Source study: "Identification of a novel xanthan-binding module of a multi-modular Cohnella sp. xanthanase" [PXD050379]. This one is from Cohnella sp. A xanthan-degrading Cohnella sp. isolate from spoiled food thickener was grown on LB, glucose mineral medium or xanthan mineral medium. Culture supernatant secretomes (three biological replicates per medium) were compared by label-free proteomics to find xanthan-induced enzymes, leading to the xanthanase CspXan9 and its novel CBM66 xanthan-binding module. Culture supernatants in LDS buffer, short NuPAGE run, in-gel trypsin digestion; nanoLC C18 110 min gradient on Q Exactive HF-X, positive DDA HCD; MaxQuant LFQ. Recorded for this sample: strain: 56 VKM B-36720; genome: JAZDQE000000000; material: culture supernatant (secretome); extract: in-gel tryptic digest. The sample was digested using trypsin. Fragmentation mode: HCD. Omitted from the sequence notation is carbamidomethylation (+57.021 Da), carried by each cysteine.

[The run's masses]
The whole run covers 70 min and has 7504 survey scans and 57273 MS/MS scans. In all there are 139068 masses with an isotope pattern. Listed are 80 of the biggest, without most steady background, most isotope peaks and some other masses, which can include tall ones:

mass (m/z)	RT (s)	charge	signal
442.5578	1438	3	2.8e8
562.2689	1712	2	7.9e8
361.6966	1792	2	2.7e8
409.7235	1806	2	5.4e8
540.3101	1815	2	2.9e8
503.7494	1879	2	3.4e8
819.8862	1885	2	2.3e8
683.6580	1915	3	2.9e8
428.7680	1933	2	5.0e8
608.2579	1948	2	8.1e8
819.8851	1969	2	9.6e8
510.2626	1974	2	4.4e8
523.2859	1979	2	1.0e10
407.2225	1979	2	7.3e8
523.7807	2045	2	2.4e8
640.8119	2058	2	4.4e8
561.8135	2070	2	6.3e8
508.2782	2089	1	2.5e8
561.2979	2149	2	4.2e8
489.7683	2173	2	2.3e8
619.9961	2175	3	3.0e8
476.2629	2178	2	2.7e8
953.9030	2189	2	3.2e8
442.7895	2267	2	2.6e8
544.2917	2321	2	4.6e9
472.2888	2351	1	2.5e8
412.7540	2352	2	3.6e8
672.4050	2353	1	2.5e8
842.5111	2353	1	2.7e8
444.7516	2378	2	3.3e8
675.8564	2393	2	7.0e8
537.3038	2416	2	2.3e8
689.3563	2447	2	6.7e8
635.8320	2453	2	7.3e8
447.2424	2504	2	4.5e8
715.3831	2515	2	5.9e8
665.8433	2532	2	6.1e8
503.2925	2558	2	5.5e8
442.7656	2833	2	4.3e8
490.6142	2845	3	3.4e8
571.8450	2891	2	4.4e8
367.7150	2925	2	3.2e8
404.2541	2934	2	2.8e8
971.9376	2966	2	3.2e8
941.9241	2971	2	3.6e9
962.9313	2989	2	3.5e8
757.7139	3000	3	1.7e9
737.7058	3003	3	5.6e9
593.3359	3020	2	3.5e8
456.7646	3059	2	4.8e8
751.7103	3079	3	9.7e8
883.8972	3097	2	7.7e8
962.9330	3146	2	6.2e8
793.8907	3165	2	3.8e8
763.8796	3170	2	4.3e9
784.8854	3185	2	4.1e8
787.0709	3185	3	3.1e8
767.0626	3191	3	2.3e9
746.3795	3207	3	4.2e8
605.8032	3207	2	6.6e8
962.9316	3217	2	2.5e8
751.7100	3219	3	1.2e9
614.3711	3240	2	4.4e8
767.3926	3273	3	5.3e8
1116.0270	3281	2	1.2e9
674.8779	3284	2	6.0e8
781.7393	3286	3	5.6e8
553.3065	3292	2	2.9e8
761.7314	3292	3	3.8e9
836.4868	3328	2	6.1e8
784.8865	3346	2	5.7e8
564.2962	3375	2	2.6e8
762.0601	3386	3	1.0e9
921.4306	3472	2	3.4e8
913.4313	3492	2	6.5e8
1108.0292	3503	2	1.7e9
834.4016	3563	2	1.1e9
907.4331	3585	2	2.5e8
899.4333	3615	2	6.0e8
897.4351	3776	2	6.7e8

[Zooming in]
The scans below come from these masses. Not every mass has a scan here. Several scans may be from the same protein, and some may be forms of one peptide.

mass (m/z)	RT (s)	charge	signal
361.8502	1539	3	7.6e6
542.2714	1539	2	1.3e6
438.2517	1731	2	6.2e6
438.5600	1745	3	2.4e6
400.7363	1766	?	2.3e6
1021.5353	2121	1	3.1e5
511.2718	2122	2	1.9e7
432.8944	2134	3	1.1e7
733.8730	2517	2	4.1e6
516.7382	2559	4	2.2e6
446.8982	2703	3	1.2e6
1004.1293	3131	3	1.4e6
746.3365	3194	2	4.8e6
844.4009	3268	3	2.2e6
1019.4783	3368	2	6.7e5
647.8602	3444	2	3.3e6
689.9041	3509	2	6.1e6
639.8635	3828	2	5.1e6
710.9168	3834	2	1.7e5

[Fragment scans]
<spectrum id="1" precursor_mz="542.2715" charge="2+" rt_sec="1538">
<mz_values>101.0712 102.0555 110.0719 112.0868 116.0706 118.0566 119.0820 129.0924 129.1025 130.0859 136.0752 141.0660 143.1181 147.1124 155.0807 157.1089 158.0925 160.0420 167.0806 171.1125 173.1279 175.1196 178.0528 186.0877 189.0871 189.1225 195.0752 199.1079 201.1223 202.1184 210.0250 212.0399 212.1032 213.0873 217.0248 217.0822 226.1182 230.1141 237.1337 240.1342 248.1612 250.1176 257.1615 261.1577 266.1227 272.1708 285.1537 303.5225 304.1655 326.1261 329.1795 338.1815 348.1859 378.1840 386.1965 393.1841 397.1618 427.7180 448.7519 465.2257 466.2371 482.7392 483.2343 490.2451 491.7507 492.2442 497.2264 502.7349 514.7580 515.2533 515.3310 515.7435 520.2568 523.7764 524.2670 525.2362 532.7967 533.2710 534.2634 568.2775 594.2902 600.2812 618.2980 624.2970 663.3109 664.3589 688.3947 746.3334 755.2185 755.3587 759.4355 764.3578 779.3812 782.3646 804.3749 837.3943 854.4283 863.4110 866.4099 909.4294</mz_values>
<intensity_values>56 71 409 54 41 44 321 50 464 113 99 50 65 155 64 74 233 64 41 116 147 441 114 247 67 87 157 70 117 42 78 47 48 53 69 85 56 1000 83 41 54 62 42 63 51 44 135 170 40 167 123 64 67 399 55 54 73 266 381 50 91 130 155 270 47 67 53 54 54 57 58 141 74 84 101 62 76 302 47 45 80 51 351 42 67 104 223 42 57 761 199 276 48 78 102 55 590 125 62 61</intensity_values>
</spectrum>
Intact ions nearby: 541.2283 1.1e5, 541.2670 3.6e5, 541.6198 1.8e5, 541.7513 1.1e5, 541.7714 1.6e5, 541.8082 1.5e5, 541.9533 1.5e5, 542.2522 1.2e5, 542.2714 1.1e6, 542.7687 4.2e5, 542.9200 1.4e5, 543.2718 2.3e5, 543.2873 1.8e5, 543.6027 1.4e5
What each peak is: 175.12 y1 +R | 304.17 y2 +E | 490.25 y3 +W | 618.30 y4 +Q | 755.36 y5 +H | 378.18 y5²⁺ | 854.43 y6 +V | 427.72 y6²⁺ | 491.75 y7²⁺ +Q | 230.11 b2 +TQ | 329.18 b3 +V | 466.24 b4 +H | 594.29 b5 +Q | 909.43 b7 +WE | 157.11 y1-H2O | 158.09 y1-NH3 | 600.28 y4-H2O | 837.39 y6-NH3 | 482.74 y7-H2O²⁺ | 483.23 y7-NH3²⁺ | 212.10 b2-H2O | 213.09 b2-NH3 | 202.12 a2 | 533.27 precursor-H2O²⁺ | 237.13 int(VH) | 101.07 immonium Q | 102.06 immonium E | 110.07 immonium H | 112.09 immonium R-NH3
Proposed peptide: TQVHQWER
Confidence: 99%
Protein: Glutamine synthetase (glnA, A0ABT6TFL8, Cohnella hashimotonis)

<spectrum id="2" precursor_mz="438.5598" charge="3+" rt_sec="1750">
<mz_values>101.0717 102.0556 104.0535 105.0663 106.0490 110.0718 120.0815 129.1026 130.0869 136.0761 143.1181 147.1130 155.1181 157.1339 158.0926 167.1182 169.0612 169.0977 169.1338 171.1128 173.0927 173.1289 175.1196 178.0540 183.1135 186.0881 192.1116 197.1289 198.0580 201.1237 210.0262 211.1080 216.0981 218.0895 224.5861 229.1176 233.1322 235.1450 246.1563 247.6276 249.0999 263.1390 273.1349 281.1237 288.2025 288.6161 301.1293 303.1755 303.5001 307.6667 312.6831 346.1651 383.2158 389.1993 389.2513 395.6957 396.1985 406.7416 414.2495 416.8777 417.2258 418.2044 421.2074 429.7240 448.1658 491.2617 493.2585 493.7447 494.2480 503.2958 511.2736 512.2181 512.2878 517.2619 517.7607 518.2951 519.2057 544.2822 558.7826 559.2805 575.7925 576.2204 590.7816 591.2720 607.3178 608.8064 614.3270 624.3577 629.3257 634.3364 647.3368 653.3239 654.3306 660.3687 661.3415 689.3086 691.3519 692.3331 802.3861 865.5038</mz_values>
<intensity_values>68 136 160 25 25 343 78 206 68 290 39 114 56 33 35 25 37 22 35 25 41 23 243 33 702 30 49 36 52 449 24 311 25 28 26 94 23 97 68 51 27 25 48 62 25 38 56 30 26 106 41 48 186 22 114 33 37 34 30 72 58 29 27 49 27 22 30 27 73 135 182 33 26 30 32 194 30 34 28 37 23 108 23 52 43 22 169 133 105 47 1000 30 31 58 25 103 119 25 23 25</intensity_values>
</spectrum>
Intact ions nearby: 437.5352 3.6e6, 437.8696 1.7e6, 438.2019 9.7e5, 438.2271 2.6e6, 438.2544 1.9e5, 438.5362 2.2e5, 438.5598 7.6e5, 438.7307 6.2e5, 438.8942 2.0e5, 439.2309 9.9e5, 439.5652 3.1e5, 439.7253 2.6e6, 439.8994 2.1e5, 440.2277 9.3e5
What each peak is: 175.12 y1 +R | 246.16 y2 +A | 383.22 y3 +H | 192.11 y3²⁺ | 511.27 y4 +Q | 624.36 y5 +L | 312.68 y5²⁺ | 865.50 y8 +AGI | 301.13 b2 +HY | 448.17 b3 +M(ox) | 224.59 b3²⁺ | 519.21 b4 +A | 576.22 b5 +G | 288.62 b5²⁺ | 689.31 b6 +I | 802.39 b7 +L | 158.09 y1-NH3 | 494.25 y4-NH3 | 247.63 y4-NH3²⁺ | 273.13 a2 | 101.07 immonium Q | 104.05 immonium M | 110.07 immonium H | 136.08 immonium Y
Proposed peptide: HYM(ox)AGILQHAR selected as M+1
Confidence: 99%
Protein: Glutamine synthetase (glnA, A0ABT6TFL8, Cohnella hashimotonis)

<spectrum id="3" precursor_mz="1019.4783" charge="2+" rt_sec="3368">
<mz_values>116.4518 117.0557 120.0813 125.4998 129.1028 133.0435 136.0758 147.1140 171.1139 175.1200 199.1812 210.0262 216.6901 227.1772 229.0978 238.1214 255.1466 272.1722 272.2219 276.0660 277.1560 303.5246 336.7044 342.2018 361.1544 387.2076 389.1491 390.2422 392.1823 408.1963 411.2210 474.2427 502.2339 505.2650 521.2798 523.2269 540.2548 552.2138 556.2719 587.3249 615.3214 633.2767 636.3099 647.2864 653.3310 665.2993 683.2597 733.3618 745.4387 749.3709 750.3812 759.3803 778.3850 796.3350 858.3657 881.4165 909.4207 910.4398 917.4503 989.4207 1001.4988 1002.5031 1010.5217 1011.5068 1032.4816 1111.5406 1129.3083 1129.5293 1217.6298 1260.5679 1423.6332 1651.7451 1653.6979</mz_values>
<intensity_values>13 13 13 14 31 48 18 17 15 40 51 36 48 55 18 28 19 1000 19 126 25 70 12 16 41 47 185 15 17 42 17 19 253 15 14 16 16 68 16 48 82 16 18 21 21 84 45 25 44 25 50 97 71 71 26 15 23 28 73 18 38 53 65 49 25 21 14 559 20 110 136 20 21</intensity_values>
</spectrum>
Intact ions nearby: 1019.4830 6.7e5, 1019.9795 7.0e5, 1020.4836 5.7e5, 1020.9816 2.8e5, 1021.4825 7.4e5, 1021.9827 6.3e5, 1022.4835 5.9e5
What each peak is: 175.12 y1 +R | 272.17 y2 +P | 759.38 y7 | 917.45 y9 +GT | 1032.48 y10 +D | 1129.53 y11 +P | 1260.57 y12 +M | 1423.63 y13 +Y | 227.18 b2 +LI | 387.21 b3 +C | 502.23 b4 +D | 615.32 b5 +I | 778.39 b6 +Y | 909.42 b7 +M | 1651.75 b15 | 255.15 y2-NH3 | 556.27 y11-H2O²⁺ | 199.18 a2 | 474.24 a4 | 587.32 a5 | 276.07 int(CD) | 277.16 int(IY) | 389.15 int(ICD) | 392.18 int(DIY) | 408.20 int(IYM) | 523.23 int(DIYM) | 552.21 int(CDIY) | 120.08 immonium F | 133.04 immonium C(cam) | 136.08 immonium Y
Proposed peptide: LICDIYMPDGTPFAGDPR
Confidence: 99%
Protein: a variant or close relative of Glutamine synthetase (glnA, A0ABT6TFL8, Cohnella hashimotonis)

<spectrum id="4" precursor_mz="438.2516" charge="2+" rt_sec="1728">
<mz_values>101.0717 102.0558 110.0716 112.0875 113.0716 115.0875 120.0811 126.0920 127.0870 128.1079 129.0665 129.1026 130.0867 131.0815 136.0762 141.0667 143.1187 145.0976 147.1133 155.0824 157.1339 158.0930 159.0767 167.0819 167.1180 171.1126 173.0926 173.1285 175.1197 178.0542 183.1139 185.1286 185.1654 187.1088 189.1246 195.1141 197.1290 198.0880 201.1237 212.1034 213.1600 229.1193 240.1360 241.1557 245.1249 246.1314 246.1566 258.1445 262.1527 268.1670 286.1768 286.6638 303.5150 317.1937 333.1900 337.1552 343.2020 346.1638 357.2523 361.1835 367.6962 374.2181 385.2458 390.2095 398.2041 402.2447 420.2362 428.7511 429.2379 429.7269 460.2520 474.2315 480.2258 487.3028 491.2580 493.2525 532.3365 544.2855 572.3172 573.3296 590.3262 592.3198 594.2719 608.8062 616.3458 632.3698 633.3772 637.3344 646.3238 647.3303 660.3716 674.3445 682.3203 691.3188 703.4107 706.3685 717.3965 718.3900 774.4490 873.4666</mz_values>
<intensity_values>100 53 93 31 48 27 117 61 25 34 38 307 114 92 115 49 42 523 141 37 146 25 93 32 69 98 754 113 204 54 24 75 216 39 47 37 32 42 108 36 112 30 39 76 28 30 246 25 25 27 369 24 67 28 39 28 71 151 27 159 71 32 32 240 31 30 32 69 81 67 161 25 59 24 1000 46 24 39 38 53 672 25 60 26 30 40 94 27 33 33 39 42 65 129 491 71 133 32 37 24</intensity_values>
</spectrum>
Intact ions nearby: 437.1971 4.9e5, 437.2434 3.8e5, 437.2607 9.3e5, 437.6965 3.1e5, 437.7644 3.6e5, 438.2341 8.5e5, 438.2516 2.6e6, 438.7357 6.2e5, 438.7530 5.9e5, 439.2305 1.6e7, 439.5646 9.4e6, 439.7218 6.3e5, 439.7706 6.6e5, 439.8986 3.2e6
What each peak is: 175.12 y1 +R | 262.15 y2 +S | 333.19 y3 +A | 390.21 y4 +G | 491.26 y5 +T | 246.13 y5²⁺ | 590.33 y6 +V | 703.41 y7 +L | 774.45 y8 +A | 173.09 b2 +TA | 286.18 b3 +L | 385.25 b4 +V | 158.09 y1-NH3 | 245.12 y2-NH3 | 474.23 y5-NH3 | 572.32 y6-H2O | 286.66 y6-H2O²⁺ | 343.20 y7-H2O²⁺ | 155.08 b2-H2O | 268.17 b3-H2O | 145.10 a2 | 357.25 a4 | 101.07 int(GA-CO) | 129.07 int(GA) | 131.08 int(TG-CO) | 141.07 int(TG-H2O) | 157.13 int(AL-CO) | 159.08 int(TG) | 173.13 int(VT-CO) | 183.11 int(VT-H2O) | 185.13 int(AL) | 185.17 int(LV-CO) | 201.12 int(VT) | 213.16 int(LV) | 240.14 int(VTG-H2O) | 258.14 int(VTG) | 112.09 immonium R-NH3
Proposed peptide: TALVTGASR
Confidence: 99%
Protein: NAD(P)-dependent dehydrogenase (Short-subunit alcohol dehydrogenase family) (DFP98_11684, A0A3D9JMH7, Cohnella phaseoli)

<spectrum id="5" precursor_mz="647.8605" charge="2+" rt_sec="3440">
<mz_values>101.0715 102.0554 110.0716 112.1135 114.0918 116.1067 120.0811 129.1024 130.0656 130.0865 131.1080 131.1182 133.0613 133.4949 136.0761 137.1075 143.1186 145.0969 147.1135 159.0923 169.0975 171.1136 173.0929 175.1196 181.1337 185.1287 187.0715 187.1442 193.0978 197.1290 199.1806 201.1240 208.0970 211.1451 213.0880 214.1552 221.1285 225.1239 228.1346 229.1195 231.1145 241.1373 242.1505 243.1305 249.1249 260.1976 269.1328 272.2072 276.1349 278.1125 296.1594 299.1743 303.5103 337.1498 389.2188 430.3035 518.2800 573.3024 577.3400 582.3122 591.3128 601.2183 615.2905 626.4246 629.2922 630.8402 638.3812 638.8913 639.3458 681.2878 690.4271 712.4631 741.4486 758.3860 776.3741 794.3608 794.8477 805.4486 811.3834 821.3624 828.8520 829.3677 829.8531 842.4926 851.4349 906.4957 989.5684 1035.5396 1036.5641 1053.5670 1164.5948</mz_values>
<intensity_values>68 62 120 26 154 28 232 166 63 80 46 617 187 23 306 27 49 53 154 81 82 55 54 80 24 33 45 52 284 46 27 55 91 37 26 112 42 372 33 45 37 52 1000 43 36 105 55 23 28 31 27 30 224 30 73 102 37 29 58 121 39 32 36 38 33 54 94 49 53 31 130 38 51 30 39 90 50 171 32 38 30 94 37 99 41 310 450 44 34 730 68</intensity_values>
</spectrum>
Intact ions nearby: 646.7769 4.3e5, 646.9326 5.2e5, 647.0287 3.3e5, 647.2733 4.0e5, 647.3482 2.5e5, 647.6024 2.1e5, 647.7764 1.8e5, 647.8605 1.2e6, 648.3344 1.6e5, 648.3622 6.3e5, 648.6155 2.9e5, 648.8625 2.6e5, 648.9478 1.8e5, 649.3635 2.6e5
What each peak is: 147.11 y1 +K | 260.20 y2 +I | 430.30 y4 +GI | 577.34 y5 +M(ox) | 690.43 y6 +L | 805.45 y7 +D | 906.50 y8 +T | 1053.57 y9 +F | 591.31 y10²⁺ +Q | 242.15 b2 +LQ | 389.22 b3 +F | 129.10 y1-H2O | 130.09 y1-NH3 | 626.42 y6-CH4SO | 741.45 y7-CH4SO | 989.57 y9-CH4SO | 518.28 y9-H2O²⁺ | 1164.59 y10-NH3 | 582.31 y10-H2O²⁺ | 225.12 b2-NH3 | 214.16 a2 | 639.35 precursor-NH3²⁺ | 143.12 int(GI-CO) | 171.11 int(GI) | 201.12 int(DL-CO) | 221.13 int(FT-CO) | 229.12 int(DL) | 231.11 int(FT-H2O) | 249.12 int(FT) | 276.13 int(QF) | 101.07 immonium Q | 120.08 immonium F
Proposed peptide: LQFTDLM(ox)GIIK
Confidence: 99%
Protein: Glutamine synthetase (glnA, A0ABT6TFL8, Cohnella hashimotonis)

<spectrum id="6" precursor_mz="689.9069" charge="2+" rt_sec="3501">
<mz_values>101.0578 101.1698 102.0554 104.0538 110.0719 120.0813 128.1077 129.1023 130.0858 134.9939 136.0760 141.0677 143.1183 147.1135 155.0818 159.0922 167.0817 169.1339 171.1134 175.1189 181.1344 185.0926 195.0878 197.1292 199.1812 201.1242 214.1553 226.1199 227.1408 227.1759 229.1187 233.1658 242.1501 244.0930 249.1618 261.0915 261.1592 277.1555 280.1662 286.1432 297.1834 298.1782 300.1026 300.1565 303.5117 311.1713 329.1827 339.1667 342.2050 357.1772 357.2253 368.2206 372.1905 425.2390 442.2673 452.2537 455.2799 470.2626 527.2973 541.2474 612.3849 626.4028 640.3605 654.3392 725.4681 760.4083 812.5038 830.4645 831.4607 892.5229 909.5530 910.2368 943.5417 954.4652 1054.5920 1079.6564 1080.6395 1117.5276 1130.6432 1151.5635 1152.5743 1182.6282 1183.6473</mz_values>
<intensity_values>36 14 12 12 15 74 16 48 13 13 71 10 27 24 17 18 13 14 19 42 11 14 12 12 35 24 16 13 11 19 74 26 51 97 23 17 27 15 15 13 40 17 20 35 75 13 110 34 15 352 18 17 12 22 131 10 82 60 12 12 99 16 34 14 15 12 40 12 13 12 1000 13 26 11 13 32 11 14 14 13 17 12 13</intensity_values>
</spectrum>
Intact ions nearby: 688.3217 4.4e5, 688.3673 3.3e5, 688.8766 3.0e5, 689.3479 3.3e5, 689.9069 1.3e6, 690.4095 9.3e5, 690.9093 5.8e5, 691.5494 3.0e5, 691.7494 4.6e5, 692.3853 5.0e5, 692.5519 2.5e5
What each peak is: 175.12 y1 +R | 612.38 y5 | 725.47 y6 +L | 812.50 y7 +S | 909.55 y8 +P | 455.28 y8²⁺ | 1079.66 y10 +GI | 229.12 b2 +ID | 300.16 b3 +A | 357.18 b4 +G | 470.26 b5 +I | 654.34 b7 +PS | 892.52 y8-NH3 | 339.17 b4-H2O | 452.25 b5-H2O | 201.12 a2 | 329.18 a4 | 442.27 a5 | 143.12 int(GI-CO) | 167.08 int(PS-H2O) | 171.11 int(GI) | 185.09 int(PS) | 242.15 int(AGI) | 244.09 int(DAG) | 280.17 int(IPS-H2O) | 298.18 int(IPS)
Proposed peptide: IDAGIPSLPLNLR
Confidence: 99%
Protein: Glutamine synthetase (glnA, A0ABT6TFL8, Cohnella hashimotonis)

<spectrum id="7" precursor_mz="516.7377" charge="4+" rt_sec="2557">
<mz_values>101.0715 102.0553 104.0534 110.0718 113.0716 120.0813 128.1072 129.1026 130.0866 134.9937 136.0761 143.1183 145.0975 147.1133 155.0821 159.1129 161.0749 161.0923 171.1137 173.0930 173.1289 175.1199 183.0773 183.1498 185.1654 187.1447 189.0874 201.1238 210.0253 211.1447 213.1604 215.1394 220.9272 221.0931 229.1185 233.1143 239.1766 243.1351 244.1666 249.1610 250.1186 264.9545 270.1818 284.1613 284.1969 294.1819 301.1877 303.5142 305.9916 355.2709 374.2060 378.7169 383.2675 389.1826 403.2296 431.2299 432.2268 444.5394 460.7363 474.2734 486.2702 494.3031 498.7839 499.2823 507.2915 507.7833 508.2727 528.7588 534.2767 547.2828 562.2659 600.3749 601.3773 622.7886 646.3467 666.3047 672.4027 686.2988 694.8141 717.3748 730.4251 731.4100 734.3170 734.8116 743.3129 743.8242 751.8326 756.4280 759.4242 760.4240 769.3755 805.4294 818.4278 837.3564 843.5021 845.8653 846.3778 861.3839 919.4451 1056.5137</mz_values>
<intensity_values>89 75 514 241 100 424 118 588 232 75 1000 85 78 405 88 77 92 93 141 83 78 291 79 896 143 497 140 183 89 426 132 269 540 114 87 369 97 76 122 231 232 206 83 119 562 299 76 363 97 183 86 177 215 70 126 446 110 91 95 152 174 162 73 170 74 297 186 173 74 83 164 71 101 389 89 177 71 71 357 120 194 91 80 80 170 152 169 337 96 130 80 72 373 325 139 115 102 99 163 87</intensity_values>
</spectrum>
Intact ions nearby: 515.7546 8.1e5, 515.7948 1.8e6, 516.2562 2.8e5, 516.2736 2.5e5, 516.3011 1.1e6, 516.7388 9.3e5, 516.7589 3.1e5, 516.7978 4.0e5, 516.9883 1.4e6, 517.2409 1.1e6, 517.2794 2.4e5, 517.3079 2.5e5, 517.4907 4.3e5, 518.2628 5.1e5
What each peak is: 147.11 y1 +K | 294.18 y2 +F | 494.30 y4 +SL | 759.42 y6 +HQ | 919.45 y7 +C | 1056.51 y8 +H | 528.76 y8²⁺ | 622.79 y10²⁺ +GM | 666.30 y11²⁺ +S | 444.54 y11³⁺ | 694.81 y12²⁺ +G | 751.83 y13²⁺ +N | 845.87 y15²⁺ +GM | 211.14 b2 +PL | 374.21 b3 +Y | 431.23 b4 +G | 562.27 b5 +M | 129.10 y1-H2O | 130.09 y1-NH3 | 686.30 y12-NH3²⁺ | 743.31 y13-NH3²⁺ | 837.36 y15-NH3²⁺ | 183.15 a2 | 534.28 a5 | 101.07 immonium Q | 104.05 immonium M | 110.07 immonium H | 120.08 immonium F | 136.08 immonium Y
Proposed peptide: PLYGMNGSGMHCHQSLFK
Confidence: 99%
Protein: Glutamine synthetase (glnA, A0ABT6TFL8, Cohnella hashimotonis)

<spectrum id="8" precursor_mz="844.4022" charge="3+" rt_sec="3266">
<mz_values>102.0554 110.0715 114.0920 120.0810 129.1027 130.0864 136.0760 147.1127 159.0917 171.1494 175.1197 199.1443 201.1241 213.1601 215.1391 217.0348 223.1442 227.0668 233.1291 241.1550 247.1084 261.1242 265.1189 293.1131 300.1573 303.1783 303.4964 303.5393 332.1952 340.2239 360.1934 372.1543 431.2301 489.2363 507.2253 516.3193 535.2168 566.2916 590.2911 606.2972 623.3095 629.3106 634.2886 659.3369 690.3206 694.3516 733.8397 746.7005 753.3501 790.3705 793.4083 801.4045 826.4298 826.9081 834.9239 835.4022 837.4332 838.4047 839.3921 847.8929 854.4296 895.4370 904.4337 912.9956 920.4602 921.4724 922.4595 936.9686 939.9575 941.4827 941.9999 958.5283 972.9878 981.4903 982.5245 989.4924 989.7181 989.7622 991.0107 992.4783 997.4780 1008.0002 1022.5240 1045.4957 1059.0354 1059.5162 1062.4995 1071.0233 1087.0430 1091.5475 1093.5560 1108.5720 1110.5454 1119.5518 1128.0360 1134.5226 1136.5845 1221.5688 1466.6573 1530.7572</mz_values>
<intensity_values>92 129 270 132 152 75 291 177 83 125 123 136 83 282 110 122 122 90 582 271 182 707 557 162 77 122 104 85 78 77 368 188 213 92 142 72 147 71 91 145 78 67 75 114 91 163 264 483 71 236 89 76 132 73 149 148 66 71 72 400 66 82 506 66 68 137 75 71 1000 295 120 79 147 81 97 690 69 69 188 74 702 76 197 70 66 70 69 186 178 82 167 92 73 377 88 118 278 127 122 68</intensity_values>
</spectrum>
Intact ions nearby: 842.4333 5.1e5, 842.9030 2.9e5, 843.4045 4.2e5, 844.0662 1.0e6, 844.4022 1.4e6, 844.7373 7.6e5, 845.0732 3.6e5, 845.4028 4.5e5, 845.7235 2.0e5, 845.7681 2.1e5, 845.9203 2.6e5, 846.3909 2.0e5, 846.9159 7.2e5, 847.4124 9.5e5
What each peak is: no ion series assigned
Proposed peptide: unassigned

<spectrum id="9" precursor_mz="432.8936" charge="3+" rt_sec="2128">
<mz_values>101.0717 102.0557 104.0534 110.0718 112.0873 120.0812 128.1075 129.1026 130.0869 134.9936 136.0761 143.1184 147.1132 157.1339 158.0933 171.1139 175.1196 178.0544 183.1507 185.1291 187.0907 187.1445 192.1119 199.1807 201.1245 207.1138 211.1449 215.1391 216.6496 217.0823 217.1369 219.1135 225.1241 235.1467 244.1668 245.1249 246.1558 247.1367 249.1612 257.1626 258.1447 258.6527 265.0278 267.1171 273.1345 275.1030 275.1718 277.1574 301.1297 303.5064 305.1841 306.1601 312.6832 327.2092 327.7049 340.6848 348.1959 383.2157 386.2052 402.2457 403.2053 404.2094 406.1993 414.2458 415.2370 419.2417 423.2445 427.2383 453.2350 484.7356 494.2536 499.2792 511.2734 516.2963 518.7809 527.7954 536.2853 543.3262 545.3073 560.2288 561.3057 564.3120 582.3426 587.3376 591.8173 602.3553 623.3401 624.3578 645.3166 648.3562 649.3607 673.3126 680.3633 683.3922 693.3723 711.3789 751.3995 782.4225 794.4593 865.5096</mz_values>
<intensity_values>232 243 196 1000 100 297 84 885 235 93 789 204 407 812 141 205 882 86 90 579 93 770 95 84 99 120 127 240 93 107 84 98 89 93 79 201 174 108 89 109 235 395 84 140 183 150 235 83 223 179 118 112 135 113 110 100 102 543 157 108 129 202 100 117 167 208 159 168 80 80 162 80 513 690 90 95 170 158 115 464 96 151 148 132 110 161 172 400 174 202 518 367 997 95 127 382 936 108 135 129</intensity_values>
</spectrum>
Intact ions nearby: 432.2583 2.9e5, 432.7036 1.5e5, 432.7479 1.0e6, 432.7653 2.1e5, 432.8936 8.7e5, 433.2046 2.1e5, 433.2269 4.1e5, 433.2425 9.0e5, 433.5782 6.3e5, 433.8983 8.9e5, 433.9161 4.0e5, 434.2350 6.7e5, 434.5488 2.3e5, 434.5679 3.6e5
What each peak is: 175.12 y1 +R | 246.16 y2 +A | 383.22 y3 +H | 192.11 y3²⁺ | 511.27 y4 +Q | 624.36 y5 +L | 312.68 y5²⁺ | 794.46 y7 +GI | 865.51 y8 +A | 301.13 b2 +HY | 560.23 b5 +MAG | 673.31 b6 +I | 158.09 y1-NH3 | 273.13 a2 | 645.32 a6 | 101.07 immonium Q | 104.05 immonium M | 110.07 immonium H | 112.09 immonium R-NH3 | 136.08 immonium Y
Proposed peptide: HYMAGILQHAR
Confidence: 99%
Protein: Glutamine synthetase (glnA, A0ABT6TFL8, Cohnella hashimotonis)

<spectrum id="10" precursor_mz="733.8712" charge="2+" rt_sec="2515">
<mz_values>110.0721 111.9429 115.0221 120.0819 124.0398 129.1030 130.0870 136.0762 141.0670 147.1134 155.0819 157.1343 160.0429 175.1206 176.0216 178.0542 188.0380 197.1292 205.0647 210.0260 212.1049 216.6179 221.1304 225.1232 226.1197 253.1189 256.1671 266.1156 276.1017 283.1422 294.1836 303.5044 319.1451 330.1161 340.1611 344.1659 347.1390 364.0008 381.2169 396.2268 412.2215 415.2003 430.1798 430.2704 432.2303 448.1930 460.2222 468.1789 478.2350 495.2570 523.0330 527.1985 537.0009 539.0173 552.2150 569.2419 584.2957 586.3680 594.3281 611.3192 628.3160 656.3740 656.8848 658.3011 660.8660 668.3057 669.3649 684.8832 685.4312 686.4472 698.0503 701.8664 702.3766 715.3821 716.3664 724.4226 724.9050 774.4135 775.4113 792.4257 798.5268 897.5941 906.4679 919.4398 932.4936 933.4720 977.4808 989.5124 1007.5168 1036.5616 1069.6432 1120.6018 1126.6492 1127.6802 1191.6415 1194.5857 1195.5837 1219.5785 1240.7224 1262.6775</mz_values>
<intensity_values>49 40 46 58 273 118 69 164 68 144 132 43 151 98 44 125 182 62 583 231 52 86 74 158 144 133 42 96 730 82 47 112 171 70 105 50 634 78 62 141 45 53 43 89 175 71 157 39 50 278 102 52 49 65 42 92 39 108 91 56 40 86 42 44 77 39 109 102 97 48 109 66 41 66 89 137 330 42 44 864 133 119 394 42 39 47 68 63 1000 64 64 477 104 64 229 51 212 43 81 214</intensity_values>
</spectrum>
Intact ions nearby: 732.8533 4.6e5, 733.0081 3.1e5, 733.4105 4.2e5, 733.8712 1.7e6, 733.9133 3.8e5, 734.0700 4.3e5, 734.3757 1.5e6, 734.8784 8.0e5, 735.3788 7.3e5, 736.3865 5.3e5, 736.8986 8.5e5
What each peak is: 147.11 y1 +K | 294.18 y2 +F | 381.22 y3 +S | 495.26 y4 +N | 594.33 y5 +V | 792.43 y7 +PT | 906.47 y8 +N | 1007.52 y9 +T | 1120.60 y10 +I | 1191.64 y11 +A | 1262.68 y12 +A | 205.06 b2 +GM(ox) | 276.10 b3 +A | 347.14 b4 +A | 460.22 b5 +I | 129.10 y1-H2O | 130.09 y1-NH3 | 478.24 y4-NH3 | 774.41 y7-H2O | 989.51 y9-H2O | 141.07 b2-CH4SO | 212.10 b3-CH4SO | 283.14 b4-CH4SO | 396.23 b5-CH4SO | 611.32 b7-CH4SO | 319.15 a4 | 432.23 a5 | 701.87 precursor-CH4SO²⁺ | 256.17 int(AAI) | 412.22 int(NPTV) | 120.08 immonium F
Proposed peptide: GM(ox)AAITNPTVNSFK
Confidence: 99%
Protein: Glutamine synthetase (glnA, A0ABT6TFL8, Cohnella hashimotonis)

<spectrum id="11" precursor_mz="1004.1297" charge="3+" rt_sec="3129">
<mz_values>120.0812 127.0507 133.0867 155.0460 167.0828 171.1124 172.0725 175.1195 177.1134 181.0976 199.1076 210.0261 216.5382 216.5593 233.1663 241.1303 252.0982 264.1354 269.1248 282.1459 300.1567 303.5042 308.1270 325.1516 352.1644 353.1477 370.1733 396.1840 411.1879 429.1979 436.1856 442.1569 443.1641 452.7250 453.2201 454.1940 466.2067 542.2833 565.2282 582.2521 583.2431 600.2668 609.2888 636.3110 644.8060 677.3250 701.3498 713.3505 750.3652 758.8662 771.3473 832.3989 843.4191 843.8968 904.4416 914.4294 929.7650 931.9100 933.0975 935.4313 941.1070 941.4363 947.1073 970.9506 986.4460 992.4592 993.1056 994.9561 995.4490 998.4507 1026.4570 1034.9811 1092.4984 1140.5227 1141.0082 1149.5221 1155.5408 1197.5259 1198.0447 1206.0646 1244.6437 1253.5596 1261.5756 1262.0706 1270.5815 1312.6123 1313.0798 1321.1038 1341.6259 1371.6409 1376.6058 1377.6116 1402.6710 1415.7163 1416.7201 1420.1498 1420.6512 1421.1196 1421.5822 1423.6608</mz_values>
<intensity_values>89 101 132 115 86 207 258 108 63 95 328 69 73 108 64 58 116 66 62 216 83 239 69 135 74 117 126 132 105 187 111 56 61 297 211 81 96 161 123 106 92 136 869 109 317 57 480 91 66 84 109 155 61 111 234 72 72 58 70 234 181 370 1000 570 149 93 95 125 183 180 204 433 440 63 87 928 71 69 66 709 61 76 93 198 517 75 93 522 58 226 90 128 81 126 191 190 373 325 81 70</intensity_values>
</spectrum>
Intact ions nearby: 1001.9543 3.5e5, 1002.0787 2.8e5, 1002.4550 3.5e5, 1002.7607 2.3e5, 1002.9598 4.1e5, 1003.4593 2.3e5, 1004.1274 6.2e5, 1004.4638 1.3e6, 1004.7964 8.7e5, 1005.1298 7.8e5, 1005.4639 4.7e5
What each peak is: 175.12 y1 +R | 396.18 y6²⁺ | 904.44 y7 +L | 452.73 y7²⁺ | 609.29 y10²⁺ +PTD | 644.81 y11²⁺ +A | 701.35 y12²⁺ +L | 758.87 y13²⁺ +D | 832.40 y14²⁺ +F | 970.95 y17²⁺ +GGY | 1034.98 y18²⁺ +Q | 1092.50 y19²⁺ +D | 1149.52 y20²⁺ +N | 1206.06 y21²⁺ +L | 1270.58 y22²⁺ +E | 1321.10 y23²⁺ +T | 1371.64 y24²⁺ +T | 1420.15 y25²⁺ +P | 947.11 y25³⁺ | 172.07 b2 +GN | 269.12 b3 +P | 370.17 b4 +T | 600.27 b6 +TE | 713.35 b7 +L | 1026.46 y18-NH3²⁺ | 1140.52 y20-H2O²⁺ | 1141.01 y20-NH3²⁺ | 1261.58 y22-H2O²⁺ | 1262.07 y22-NH3²⁺ | 155.05 b2-NH3 | 252.10 b3-NH3 | 352.16 b4-H2O | 353.15 b4-NH3 | 454.19 b5-NH3 | 582.25 b6-H2O | 583.24 b6-NH3 | 241.13 a3 | 998.45 precursor-NH3³⁺ | 171.11 int(LG) | 181.10 int(PT-H2O) | 199.11 int(PT) | 282.15 int(PTT-H2O) | 300.16 int(PTT) | 429.20 int(PTTE) | 542.28 int(PTTEL) | 120.08 immonium F | 1420.65 y25²⁺+i
Proposed peptide: GNPTTELNDQGGYFDLAPTDLGENCRR
Confidence: 99%
Protein: Glutamine synthetase (glnA, A0ABT6TFL8, Cohnella hashimotonis)

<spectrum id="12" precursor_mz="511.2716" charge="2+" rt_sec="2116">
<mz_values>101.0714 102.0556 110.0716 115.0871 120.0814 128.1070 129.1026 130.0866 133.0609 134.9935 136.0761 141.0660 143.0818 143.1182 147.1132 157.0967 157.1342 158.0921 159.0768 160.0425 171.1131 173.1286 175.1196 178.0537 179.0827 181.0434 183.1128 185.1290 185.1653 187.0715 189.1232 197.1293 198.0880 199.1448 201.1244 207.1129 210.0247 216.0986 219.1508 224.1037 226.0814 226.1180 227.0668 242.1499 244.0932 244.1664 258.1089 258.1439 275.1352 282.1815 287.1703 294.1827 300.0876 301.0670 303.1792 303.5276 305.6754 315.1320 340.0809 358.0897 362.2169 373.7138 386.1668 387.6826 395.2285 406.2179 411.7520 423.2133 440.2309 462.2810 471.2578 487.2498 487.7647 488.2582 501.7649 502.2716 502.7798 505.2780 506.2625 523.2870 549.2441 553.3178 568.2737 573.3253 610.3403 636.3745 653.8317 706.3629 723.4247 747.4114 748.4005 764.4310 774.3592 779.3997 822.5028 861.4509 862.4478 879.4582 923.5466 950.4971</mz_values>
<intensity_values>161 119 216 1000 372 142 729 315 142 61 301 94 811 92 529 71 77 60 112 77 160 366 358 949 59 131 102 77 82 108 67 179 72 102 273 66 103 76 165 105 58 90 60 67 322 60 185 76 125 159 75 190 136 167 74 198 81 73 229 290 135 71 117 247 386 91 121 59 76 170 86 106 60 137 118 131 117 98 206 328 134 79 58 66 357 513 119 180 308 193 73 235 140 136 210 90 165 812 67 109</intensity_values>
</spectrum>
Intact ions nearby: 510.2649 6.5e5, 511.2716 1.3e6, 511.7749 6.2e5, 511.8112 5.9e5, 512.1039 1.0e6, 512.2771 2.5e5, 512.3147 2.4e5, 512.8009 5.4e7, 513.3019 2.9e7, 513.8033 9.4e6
What each peak is: 147.11 y1 +K | 294.18 y2 +F | 395.23 y3 +T | 523.29 y4 +Q | 636.37 y5 +I | 764.43 y6 +Q | 879.46 y7 +D | 440.23 y7²⁺ | 950.50 y8 +A | 143.08 b2 +AA | 258.11 b3 +D | 386.17 b4 +Q | 129.10 y1-H2O | 130.09 y1-NH3 | 505.28 y4-H2O | 506.26 y4-NH3 | 747.41 y6-NH3 | 373.71 y6-H2O²⁺ | 861.45 y7-H2O | 115.09 a2 | 502.27 precursor-H2O²⁺ | 315.13 int(ADQ) | 471.26 int(QIQT) | 101.07 immonium Q | 120.08 immonium F
Proposed peptide: AADQIQTFK
Confidence: 99%
Protein: Glutamine synthetase (glnA, A0ABT6TFL8, Cohnella hashimotonis)

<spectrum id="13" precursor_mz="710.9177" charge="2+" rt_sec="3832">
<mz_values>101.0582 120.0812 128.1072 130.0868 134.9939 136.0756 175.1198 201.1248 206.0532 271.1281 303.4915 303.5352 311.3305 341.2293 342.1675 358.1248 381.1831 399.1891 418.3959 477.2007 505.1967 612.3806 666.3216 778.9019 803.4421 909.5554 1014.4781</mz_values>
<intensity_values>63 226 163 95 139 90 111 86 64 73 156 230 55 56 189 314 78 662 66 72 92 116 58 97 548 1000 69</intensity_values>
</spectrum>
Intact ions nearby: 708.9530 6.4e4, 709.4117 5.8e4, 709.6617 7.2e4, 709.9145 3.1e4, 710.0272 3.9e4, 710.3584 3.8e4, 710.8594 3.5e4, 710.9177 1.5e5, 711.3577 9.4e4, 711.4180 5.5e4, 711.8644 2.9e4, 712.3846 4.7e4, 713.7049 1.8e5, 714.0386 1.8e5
Against scan 6, this peptide measures about 42.02 Da heavier. Recurring here: that scan's y1, y5 and y8. Shifted by that mass: that scan's b4 to 399.19.
What each peak is: 175.12 y1 +R | 612.38 y5 | 909.56 y8 +PSL | 271.13 b2 +(ac)-ID | 342.17 b3 +A | 399.19 b4 +G | 128.11 a1 | 201.12 int(SL)
Proposed peptide: (ac)-IDAGIPSLPLNLR
Confidence: 90%
Protein: Glutamine synthetase (glnA, A0ABT6TFL8, Cohnella hashimotonis)

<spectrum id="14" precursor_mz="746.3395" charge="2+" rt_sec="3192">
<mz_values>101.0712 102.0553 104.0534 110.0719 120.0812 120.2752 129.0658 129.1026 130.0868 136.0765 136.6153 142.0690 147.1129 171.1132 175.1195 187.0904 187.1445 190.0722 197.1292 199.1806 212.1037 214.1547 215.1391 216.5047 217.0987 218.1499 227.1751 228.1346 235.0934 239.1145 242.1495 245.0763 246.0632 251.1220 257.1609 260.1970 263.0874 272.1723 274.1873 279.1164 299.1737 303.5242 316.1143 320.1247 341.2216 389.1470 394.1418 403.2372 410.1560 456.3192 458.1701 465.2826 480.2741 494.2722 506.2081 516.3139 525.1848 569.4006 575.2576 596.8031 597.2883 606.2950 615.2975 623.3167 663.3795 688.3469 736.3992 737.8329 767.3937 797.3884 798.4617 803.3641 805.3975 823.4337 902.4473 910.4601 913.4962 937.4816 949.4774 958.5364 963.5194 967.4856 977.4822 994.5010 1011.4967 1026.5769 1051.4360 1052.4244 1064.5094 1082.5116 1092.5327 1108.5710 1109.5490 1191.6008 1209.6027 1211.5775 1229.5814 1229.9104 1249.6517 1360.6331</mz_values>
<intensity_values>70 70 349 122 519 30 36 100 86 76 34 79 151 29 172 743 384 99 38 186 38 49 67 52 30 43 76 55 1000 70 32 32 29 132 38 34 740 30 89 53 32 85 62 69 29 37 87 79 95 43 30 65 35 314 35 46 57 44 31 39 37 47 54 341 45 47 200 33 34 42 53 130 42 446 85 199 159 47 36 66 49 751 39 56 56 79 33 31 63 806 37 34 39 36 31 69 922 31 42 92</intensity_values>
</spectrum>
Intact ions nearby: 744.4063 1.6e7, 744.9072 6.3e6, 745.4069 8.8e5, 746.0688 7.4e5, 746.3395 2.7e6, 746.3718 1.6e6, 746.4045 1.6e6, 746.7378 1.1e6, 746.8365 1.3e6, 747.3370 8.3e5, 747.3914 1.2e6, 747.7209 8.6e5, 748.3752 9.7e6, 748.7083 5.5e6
What each peak is: 175.12 y1 +R | 274.19 y2 +V | 494.27 y4 +GY | 623.32 y5 +E | 736.40 y6 +I | 823.43 y7 +S | 910.46 y8 +S | 967.49 y9 +G | 1082.51 y10 +D | 1229.58 y11 +F | 615.30 y11²⁺ | 1360.63 y12 +M | 263.09 b2 +MM | 410.16 b3 +F | 525.18 b4 +D | 257.16 y2-NH3 | 606.30 y5-NH3 | 949.48 y9-H2O | 1064.51 y10-H2O | 1211.58 y11-H2O | 245.08 b2-H2O | 235.09 a2 | 251.12 int(MF-CO) | 279.12 int(MF) | 320.12 int(FDG) | 394.14 int(MFD) | 102.06 immonium E | 104.05 immonium M | 120.08 immonium F | 136.08 immonium Y
Proposed peptide: MMFDGSSIEGYVR
Confidence: 99%
Protein: Glutamine synthetase (glnA, A0ABT6TFL8, Cohnella hashimotonis)

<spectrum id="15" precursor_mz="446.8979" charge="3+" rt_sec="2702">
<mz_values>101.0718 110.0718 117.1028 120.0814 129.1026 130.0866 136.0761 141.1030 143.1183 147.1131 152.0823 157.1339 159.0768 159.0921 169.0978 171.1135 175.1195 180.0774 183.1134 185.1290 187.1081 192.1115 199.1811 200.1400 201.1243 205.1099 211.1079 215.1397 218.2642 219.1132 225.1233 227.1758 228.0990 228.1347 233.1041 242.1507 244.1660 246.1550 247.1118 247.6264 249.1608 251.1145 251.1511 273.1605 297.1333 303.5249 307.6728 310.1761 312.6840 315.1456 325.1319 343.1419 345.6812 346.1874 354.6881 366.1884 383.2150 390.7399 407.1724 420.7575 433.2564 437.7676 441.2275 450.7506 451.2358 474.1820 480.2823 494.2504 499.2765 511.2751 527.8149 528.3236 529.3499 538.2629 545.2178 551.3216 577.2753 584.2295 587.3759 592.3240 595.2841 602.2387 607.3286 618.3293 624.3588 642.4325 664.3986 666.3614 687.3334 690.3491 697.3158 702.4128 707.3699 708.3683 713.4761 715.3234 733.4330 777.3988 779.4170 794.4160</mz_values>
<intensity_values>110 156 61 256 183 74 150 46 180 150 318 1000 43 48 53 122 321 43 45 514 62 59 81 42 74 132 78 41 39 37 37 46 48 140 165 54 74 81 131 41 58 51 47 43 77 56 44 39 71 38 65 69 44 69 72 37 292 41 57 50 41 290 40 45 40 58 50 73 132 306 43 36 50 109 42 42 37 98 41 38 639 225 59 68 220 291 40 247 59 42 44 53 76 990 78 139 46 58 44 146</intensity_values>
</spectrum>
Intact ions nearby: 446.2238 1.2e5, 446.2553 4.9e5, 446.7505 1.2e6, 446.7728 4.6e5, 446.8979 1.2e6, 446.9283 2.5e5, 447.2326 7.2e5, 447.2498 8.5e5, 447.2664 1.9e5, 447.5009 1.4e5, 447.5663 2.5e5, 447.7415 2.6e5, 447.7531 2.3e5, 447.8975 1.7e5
Relative to scan 9, this peptide measures about 42.01 Da heavier. Recurring here: that scan's y1, y2, y3, y3²⁺, y4, y5 and y5²⁺. Moved by the same mass: scan 9's b2 to 343.14, b5 to 602.24, b6 to 715.32.
What each peak is: 175.12 y1 +R | 246.16 y2 +A | 383.22 y3 +H | 192.11 y3²⁺ | 511.28 y4 +Q | 624.36 y5 +L | 312.68 y5²⁺ | 433.26 y8²⁺ +AGI | 180.08 b1 +(ac)-H | 343.14 b2 +Y | 474.18 b3 +M | 545.22 b4 +A | 602.24 b5 +G | 715.32 b6 +I | 366.19 y3-NH3 | 494.25 y4-NH3 | 247.63 y4-NH3²⁺ | 607.33 y5-NH3 | 325.13 b2-H2O | 584.23 b5-H2O | 697.32 b6-H2O | 538.26 b9-H2O²⁺ | 152.08 a1 | 315.15 a2 | 687.33 a6 | 441.23 precursor-NH3³⁺ | 242.15 int(AGI) | 101.07 immonium Q | 110.07 immonium H | 136.08 immonium Y
Proposed peptide: (ac)-HYMAGILQHAR
Confidence: 85%
Protein: Glutamine synthetase (glnA, A0ABT6TFL8, Cohnella hashimotonis)

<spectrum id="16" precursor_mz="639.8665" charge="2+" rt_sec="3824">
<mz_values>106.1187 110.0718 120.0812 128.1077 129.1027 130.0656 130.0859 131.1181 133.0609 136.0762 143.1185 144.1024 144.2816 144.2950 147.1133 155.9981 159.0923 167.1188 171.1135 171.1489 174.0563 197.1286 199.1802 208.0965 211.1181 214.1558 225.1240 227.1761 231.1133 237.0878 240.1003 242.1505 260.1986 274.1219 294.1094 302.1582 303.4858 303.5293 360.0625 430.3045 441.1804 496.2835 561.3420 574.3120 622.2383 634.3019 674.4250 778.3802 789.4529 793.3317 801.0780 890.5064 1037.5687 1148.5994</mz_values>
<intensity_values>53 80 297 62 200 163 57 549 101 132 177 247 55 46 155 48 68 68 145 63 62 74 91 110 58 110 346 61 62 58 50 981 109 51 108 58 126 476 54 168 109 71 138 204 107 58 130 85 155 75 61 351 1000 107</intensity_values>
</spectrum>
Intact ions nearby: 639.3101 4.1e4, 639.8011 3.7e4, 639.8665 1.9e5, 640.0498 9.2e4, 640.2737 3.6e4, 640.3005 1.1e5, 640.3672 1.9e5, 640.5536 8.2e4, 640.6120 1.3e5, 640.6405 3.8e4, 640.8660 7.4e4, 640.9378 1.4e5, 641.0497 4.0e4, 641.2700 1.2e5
Against scan 5, this peptide measures about 15.99 Da lighter. Shared peaks include that scan's b2, y1, y2 and y4. Shifted by that mass: scan 5's y5 to 561.34, y6 to 674.43, y7 to 789.45, y8 to 890.51, y9 to 1037.57.
What each peak is: 147.11 y1 +K | 260.20 y2 +I | 430.30 y4 +GI | 561.34 y5 +M | 674.43 y6 +L | 789.45 y7 +D | 890.51 y8 +T | 1037.57 y9 +F | 242.15 b2 +LQ | 129.10 y1-H2O | 130.09 y1-NH3 | 1148.60 y10-NH3 | 574.31 y10-H2O²⁺ | 225.12 b2-NH3 | 214.16 a2 | 143.12 int(GI-CO) | 171.11 int(GI) | 199.18 int(II-CO) | 227.18 int(II) | 120.08 immonium F
Proposed peptide: LQFTDLMGIIK
Confidence: 90%
Protein: Glutamine synthetase (glnA, A0ABT6TFL8, Cohnella hashimotonis)

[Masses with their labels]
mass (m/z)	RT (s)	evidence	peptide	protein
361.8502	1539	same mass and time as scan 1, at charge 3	TQVHQWER	glnA
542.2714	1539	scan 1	TQVHQWER	glnA
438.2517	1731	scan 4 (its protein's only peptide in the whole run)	TALVTGASR	NAD(P)-dependent dehydrogenase (Short-subunit alcohol dehydrogenase family) (A0A3D9JMH7) (rests on one peptide)
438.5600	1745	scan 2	HYM(ox)AGILQHAR selected as M+1	glnA
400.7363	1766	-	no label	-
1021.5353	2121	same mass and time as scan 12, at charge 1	AADQIQTFK	glnA
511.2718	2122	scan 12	AADQIQTFK	glnA
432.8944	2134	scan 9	HYMAGILQHAR	glnA
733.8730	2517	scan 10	GM(ox)AAITNPTVNSFK	glnA
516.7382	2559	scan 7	PLYGMNGSGMHCHQSLFK	glnA
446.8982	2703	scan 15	(ac)-HYMAGILQHAR	glnA
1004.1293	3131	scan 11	GNPTTELNDQGGYFDLAPTDLGENCRR	glnA
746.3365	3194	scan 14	MMFDGSSIEGYVR	glnA
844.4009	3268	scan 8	no label	-
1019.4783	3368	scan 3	LICDIYMPDGTPFAGDPR	a variant or close relative of glnA
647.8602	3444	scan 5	LQFTDLM(ox)GIIK	glnA
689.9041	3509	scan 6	IDAGIPSLPLNLR	glnA
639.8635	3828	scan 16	LQFTDLMGIIK	glnA
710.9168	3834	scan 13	(ac)-IDAGIPSLPLNLR	glnA

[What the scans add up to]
- Scans 1, 2, 3, 5, 6, 7, 9, 10, 11, 12, 13, 14, 15 and 16: 10 peptides of Glutamine synthetase (glnA, A0ABT6TFL8, Cohnella hashimotonis) or of its close relatives.